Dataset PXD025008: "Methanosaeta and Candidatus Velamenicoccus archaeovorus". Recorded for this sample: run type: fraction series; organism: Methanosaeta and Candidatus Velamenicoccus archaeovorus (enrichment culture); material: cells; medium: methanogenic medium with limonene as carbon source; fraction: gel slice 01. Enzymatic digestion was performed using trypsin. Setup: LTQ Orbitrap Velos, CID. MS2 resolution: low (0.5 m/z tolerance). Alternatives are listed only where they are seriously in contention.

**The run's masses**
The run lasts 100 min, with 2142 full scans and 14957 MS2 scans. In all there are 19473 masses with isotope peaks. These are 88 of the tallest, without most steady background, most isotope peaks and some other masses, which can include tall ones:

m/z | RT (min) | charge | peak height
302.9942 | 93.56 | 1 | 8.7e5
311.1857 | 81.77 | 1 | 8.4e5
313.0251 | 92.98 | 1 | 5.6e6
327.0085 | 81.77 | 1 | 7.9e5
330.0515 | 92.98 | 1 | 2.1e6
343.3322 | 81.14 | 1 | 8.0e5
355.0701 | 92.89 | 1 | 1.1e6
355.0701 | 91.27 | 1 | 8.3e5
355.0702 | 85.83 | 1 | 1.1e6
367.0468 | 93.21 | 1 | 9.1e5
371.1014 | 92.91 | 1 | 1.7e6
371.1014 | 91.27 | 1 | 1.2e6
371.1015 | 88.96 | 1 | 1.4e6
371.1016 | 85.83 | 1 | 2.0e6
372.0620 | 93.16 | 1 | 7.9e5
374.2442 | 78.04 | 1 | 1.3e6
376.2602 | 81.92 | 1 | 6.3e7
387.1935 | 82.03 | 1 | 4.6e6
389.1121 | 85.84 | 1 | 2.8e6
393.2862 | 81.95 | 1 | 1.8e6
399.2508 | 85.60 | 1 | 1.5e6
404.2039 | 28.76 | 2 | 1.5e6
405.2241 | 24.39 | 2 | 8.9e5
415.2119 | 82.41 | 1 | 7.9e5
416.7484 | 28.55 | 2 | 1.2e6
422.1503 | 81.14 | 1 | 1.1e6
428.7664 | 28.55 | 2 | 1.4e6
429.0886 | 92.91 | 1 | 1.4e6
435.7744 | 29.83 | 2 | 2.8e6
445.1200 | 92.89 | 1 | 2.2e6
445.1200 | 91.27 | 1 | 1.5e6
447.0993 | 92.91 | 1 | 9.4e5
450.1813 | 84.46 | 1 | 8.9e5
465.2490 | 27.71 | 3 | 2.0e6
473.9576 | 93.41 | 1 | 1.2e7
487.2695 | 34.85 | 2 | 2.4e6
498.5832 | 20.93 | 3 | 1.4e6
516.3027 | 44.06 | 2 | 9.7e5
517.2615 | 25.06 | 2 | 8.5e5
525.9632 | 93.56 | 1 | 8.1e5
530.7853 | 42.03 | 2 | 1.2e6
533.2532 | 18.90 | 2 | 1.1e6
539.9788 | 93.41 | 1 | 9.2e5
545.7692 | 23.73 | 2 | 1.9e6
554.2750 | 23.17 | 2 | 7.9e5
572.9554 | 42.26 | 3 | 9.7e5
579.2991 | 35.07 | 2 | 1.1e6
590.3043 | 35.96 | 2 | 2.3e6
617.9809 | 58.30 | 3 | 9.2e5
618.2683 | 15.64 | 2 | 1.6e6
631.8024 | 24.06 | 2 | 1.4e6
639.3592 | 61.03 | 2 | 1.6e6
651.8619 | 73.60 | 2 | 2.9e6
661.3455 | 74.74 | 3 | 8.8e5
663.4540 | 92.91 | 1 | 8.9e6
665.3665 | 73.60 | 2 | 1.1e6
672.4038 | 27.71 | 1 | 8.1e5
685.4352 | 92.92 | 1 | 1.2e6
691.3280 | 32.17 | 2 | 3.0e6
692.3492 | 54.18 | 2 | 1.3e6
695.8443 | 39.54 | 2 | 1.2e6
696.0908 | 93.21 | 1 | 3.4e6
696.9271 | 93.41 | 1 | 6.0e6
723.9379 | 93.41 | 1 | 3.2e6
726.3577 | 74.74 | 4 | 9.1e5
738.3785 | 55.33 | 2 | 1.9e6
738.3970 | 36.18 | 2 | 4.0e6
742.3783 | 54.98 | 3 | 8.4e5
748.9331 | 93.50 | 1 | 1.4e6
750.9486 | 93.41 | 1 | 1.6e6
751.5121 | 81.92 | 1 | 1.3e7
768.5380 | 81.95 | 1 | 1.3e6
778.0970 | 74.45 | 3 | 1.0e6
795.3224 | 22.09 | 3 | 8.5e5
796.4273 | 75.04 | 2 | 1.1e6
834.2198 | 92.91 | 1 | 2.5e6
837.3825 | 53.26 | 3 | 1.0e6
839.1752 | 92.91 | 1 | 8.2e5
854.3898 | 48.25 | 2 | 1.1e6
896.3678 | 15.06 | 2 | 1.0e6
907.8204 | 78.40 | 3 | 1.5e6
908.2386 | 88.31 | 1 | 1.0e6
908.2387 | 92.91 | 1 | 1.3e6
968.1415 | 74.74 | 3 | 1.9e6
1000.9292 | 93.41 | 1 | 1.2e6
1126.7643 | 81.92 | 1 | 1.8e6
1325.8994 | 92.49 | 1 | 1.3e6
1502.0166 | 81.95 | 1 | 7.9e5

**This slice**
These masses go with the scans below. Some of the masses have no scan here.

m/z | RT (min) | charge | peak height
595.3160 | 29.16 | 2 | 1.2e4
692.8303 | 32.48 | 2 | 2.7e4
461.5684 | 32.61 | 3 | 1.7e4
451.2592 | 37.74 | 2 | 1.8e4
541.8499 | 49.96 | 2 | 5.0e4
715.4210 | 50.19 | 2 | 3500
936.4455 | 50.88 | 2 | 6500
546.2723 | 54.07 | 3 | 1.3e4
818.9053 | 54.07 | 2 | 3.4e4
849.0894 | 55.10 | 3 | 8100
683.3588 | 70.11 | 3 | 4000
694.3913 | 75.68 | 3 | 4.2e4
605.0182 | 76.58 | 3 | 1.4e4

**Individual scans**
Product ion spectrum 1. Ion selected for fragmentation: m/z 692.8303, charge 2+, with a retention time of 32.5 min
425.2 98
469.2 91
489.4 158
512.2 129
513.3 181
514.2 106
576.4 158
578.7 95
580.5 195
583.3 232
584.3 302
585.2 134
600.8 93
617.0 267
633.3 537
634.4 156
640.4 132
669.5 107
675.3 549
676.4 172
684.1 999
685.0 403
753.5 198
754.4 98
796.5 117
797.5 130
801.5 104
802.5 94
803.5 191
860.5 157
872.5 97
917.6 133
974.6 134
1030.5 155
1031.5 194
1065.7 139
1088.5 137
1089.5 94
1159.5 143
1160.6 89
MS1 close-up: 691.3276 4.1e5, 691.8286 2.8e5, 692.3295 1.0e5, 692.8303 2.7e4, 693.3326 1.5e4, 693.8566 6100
Matched peaks: no ion series assigned
Hits: unknown

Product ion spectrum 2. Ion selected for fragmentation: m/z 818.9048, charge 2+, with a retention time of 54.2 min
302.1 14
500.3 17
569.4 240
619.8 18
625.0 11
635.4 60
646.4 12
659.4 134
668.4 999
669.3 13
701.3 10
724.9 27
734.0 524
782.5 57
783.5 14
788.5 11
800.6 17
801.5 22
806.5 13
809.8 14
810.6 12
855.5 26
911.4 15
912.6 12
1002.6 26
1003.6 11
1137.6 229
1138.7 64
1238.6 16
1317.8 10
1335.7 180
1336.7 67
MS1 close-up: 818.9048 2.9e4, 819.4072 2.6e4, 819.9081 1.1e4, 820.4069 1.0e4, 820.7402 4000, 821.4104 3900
Matched peaks:
668.4  y11(2+)
734.0  y12(2+)
569.4  a6 or y9(2+)
1137.6  y9
1335.7  y11
659.4  y11-18(2+)
1336.7  y11 isotope
1138.7  y9 isotope
635.4  y5
782.5  y6
724.9  y12-18(2+)
1002.6  b9
855.5  b8
500.3  b5
783.5  y6 isotope
1003.6  b9 isotope
Hits:
#1 AVMPTPEEFPYTVR (0.99)

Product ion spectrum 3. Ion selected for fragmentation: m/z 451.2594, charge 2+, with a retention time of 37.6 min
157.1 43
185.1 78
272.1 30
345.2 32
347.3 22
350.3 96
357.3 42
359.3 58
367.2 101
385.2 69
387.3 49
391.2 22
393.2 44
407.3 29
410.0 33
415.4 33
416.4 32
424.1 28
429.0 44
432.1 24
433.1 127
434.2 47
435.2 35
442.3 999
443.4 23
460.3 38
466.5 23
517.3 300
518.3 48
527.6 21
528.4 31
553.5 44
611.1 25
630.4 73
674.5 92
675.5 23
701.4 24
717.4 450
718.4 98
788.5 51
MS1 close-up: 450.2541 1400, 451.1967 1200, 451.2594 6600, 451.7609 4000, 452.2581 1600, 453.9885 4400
Matched peaks:
717.4  y7
517.3  y5
367.2  b4-18
718.4  y7 isotope
350.3  y7-18(2+)
185.1  b2
630.4  y6
385.2  b4
359.3  y7(2+)
788.5  y8
518.3  y5 isotope
357.3  a4
460.3  y4
345.2  y3
272.1  b3
Hits:
#1 IASLGDLGR (0.99)

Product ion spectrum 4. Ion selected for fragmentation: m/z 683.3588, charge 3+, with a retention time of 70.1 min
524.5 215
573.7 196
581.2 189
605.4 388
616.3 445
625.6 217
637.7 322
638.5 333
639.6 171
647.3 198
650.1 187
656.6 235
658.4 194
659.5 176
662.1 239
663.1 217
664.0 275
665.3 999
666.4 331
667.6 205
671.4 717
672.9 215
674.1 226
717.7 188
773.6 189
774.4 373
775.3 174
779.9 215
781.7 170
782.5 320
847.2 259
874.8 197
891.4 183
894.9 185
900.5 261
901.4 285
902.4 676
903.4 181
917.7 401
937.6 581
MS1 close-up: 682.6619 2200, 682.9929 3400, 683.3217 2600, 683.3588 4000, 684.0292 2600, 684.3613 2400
Matched peaks:
902.4  y8
937.6  b17(2+)
616.3  y5
774.4  y7
637.7  b11(2+)
524.5  b9(2+)
573.7  b10(2+)
903.4  y8 isotope
775.3  y7 isotope
781.7  b14(2+)
Hits:
#1 TKEPDISYIVQSAEQIAR (0.90)

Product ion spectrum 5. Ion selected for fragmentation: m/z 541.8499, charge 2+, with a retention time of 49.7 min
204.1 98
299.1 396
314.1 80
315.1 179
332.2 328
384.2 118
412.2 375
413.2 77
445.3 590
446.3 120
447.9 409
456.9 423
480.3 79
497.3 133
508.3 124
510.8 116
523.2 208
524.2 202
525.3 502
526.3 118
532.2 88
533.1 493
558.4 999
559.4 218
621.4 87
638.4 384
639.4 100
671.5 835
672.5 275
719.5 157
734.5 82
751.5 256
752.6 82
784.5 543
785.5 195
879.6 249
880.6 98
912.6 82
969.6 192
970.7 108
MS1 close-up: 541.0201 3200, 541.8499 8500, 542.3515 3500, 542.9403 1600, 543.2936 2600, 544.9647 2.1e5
Matched peaks:
558.4  y5
671.5  y6
445.3  y4
784.5  y7
525.3  b5
533.1  precursor-18(2+)
456.9  y8(2+)
299.1  b3
638.4  b6
412.2  b4
332.2  y3
672.5  y6 isotope
751.5  b7
879.6  b8
559.4  y5 isotope
785.5  y7 isotope
969.6  y9
315.1  y3-17
497.3  a5
508.3  b5-17
446.3  y4 isotope
384.2  a4
526.3  b5 isotope
970.7  y9 isotope
639.4  b6 isotope
204.1  y2
880.6  b8 isotope
621.4  b6-17
734.5  b7-17
912.6  y8
752.6  b7 isotope
314.1  y3-18
413.2  b4 isotope
Hits:
#1 IGQLILLQGK (0.99)

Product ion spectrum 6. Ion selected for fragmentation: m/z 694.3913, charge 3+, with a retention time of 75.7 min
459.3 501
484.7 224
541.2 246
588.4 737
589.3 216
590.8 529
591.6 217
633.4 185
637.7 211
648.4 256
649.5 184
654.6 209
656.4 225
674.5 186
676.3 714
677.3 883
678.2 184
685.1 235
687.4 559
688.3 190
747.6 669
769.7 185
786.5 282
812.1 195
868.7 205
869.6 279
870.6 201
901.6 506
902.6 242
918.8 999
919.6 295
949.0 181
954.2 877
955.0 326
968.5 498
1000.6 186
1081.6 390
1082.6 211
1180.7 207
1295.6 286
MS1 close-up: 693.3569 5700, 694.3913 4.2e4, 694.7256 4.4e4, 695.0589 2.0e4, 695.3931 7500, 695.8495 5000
Matched peaks:
918.8  b18(2+)
954.2  b19(2+)
588.4  y5
747.6  b15(2+)
687.4  y6
590.8  b12(2+)
901.6  y8
459.3  y4
968.5  b10
1081.6  b11
1295.6  b13
786.5  y7
869.6  b9
648.4  b13(2+)
541.2  b11(2+)
902.6  y8 isotope
656.4  y12(2+)
484.7  b10(2+)
589.3  y5 isotope
1082.6  b11 isotope
1180.7  b12
870.6  b9 isotope
812.1  b16(2+)
688.3  y6 isotope
1000.6  y9
949.0  y18(2+)
Hits:
#1 IAESGLAQVVLVDVVENVAR (0.99)

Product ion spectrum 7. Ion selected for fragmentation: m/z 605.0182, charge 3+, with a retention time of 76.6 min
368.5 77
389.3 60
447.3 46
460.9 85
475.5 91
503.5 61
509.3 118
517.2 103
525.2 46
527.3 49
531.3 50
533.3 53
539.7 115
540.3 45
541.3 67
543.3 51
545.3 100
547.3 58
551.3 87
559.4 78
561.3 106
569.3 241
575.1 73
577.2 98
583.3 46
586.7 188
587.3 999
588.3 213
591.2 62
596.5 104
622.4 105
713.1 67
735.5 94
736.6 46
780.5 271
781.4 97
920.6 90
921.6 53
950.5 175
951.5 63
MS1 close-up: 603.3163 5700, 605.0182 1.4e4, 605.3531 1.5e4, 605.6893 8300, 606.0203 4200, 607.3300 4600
Matched peaks:
587.3  y10-18(2+)
780.5  y6
950.5  y8
509.3  b5
539.7  y9(2+)
622.4  b6
596.5  y10(2+)
781.4  y6 isotope
735.5  b7
920.6  b9
460.9  b9(2+)
575.1  b11(2+)
713.1  b13(2+)
951.5  y8 isotope
389.3  y3
921.6  b9 isotope
736.6  b7 isotope
447.3  y7(2+)
Hits:
#1 NPLAIILQGIDYLEIK (0.90)

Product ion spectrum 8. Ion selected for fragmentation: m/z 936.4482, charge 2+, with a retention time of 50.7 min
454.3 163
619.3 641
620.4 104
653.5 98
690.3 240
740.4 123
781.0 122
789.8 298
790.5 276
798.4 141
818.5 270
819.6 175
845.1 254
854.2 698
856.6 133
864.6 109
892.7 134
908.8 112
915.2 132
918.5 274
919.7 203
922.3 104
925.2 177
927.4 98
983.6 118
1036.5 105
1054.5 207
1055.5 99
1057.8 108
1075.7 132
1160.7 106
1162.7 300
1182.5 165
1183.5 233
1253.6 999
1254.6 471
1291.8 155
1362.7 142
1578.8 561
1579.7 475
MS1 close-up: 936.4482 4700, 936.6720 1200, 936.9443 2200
Matched peaks: no ion series assigned
Hits: unassigned

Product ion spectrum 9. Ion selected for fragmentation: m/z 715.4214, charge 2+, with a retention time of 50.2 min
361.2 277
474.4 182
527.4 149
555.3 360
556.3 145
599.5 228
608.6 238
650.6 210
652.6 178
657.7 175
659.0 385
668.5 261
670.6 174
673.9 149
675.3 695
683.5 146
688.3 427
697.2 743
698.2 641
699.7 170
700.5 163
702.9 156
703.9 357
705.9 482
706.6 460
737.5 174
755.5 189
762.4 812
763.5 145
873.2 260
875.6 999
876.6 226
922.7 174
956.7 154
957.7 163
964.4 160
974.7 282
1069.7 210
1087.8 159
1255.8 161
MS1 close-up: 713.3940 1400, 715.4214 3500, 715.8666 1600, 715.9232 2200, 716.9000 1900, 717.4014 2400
Matched peaks:
875.6  y8
762.4  y7
675.3  y6
659.0  y12(2+)
555.3  b5
974.7  y9
361.2  y3
668.5  b6
608.6  y11(2+)
599.5  y11-18(2+)
876.6  y8 isotope
1069.7  b10
755.5  b7
474.4  y4
737.5  b7-18
1255.8  b12
1087.8  y10
956.7  b9
527.4  a5
556.3  b5 isotope
763.5  y7 isotope
Hits:
#1 LTQLVLSNSLSVR (0.99)

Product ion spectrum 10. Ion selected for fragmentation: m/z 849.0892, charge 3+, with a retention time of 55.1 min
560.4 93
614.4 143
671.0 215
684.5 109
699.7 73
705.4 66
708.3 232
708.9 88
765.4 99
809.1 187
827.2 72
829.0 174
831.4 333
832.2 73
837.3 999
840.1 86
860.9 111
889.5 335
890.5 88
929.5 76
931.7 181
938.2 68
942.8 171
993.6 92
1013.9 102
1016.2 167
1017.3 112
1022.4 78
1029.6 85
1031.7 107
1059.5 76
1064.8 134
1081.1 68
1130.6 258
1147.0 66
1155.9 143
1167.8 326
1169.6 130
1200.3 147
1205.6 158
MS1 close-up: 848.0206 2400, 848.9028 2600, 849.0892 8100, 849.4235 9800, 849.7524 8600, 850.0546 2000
Matched peaks:
889.5  y9
1130.6  b12
708.3  y14(2+)
671.0  b14(2+)
809.1  y16(2+)
931.7  y18(2+)
829.0  b17(2+)
1205.6  y12
1200.3  b25(2+) or y24-18(2+)
614.4  b13(2+)
1155.9  b24-18(2+)
1064.8  b22(2+)
684.5  b8
1031.7  y20(2+)
560.4  y6
993.6  b20(2+)
890.5  y9 isotope
929.5  b10
699.7  y14-18(2+)
1081.1  y21(2+)
705.4  b15-18(2+)
Hits:
#1 AGGAQVSLC[Propionamide]ASNPLSTQDDVAASLAK (0.90)

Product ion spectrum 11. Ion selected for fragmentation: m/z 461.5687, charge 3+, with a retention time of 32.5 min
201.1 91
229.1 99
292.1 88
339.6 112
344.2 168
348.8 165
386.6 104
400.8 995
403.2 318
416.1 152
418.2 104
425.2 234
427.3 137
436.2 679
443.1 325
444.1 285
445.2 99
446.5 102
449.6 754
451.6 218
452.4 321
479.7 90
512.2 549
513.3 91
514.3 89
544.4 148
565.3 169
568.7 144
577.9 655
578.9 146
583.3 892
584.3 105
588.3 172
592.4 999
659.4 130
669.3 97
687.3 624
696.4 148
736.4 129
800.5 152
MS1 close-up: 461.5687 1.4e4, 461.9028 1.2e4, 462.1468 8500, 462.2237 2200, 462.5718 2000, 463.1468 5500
Matched peaks:
400.8  b8(2+)
583.3  y5
436.2  b9(2+)
577.9  y11(2+)
687.3  b7
512.2  y4
403.2  b4
425.2  y3
588.3  b6
565.3  y5-18
344.2  b7(2+)
348.8  y6(2+)
800.5  b8
696.4  y6
427.3  b9-18(2+)
584.3  y5 isotope
229.1  b2
669.3  b7-18
201.1  a2
513.3  y4 isotope
479.7  b10(2+)
292.1  y5(2+)
Hits:
#1 LDSSGQVIASSYR (0.99)

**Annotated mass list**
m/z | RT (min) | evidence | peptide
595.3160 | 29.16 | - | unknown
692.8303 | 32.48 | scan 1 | unknown
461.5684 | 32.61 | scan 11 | LDSSGQVIASSYR
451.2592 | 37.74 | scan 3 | IASLGDLGR
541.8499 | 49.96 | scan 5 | IGQLILLQGK
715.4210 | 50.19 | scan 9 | LTQLVLSNSLSVR
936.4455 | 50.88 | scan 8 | unknown
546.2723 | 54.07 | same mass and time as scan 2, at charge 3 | AVMPTPEEFPYTVR
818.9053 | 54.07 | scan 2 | AVMPTPEEFPYTVR
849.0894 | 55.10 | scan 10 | AGGAQVSLC[Propionamide]ASNPLSTQDDVAASLAK
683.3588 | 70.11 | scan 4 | TKEPDISYIVQSAEQIAR
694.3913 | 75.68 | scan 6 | IAESGLAQVVLVDVVENVAR
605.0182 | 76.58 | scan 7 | NPLAIILQGIDYLEIK